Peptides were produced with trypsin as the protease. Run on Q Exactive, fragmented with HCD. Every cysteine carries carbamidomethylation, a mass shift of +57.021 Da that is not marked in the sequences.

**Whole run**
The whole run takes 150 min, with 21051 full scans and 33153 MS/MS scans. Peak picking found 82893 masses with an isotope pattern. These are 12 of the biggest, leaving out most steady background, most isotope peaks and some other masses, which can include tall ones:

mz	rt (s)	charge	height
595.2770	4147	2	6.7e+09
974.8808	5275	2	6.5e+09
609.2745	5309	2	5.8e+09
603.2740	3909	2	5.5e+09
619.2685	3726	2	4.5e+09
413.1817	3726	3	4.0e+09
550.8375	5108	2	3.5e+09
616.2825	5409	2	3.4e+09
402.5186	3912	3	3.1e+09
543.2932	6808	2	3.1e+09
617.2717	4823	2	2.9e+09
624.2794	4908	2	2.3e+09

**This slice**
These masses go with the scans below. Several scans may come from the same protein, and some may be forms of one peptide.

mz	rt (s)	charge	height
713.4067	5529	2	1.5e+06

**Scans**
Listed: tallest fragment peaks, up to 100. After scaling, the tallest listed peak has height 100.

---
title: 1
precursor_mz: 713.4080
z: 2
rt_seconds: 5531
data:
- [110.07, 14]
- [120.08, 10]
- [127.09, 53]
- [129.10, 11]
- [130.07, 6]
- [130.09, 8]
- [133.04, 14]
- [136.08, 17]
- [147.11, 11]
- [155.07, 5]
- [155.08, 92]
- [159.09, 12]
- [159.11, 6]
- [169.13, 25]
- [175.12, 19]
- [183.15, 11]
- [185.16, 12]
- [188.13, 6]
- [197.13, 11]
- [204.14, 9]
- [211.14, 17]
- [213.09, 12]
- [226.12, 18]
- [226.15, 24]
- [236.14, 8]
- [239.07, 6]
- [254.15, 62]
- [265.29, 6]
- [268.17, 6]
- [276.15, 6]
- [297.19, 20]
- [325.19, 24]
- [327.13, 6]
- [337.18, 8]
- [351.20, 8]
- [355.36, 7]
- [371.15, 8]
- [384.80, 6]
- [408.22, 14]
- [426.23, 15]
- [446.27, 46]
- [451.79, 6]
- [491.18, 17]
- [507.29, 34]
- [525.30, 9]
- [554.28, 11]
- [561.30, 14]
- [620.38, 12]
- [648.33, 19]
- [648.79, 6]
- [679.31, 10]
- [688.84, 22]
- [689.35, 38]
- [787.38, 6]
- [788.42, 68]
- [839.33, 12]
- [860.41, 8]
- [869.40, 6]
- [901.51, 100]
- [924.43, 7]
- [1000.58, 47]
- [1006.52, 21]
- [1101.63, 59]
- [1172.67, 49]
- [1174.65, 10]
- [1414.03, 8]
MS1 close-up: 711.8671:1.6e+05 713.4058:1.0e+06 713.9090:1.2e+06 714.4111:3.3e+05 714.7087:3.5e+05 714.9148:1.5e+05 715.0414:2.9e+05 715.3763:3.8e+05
Best candidate: GPVATVLVREGTLN - firm
Fragment matches:
689.35,y6
788.42,y7
901.51,y8
1000.58,y9
1101.63,y10
1172.67,y11
155.08,b2
254.15,b3
325.19,b4
426.23,b5
525.30,b6
236.14,b3-18
408.22,b5-18
507.29,b6-18
620.38,b7-18
127.09,a2
226.15,a3
297.19,a4
169.13,int PV-28
197.13,int PV
268.17,int PVA

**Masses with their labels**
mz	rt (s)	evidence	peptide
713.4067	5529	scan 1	GPVATVLVREGTLN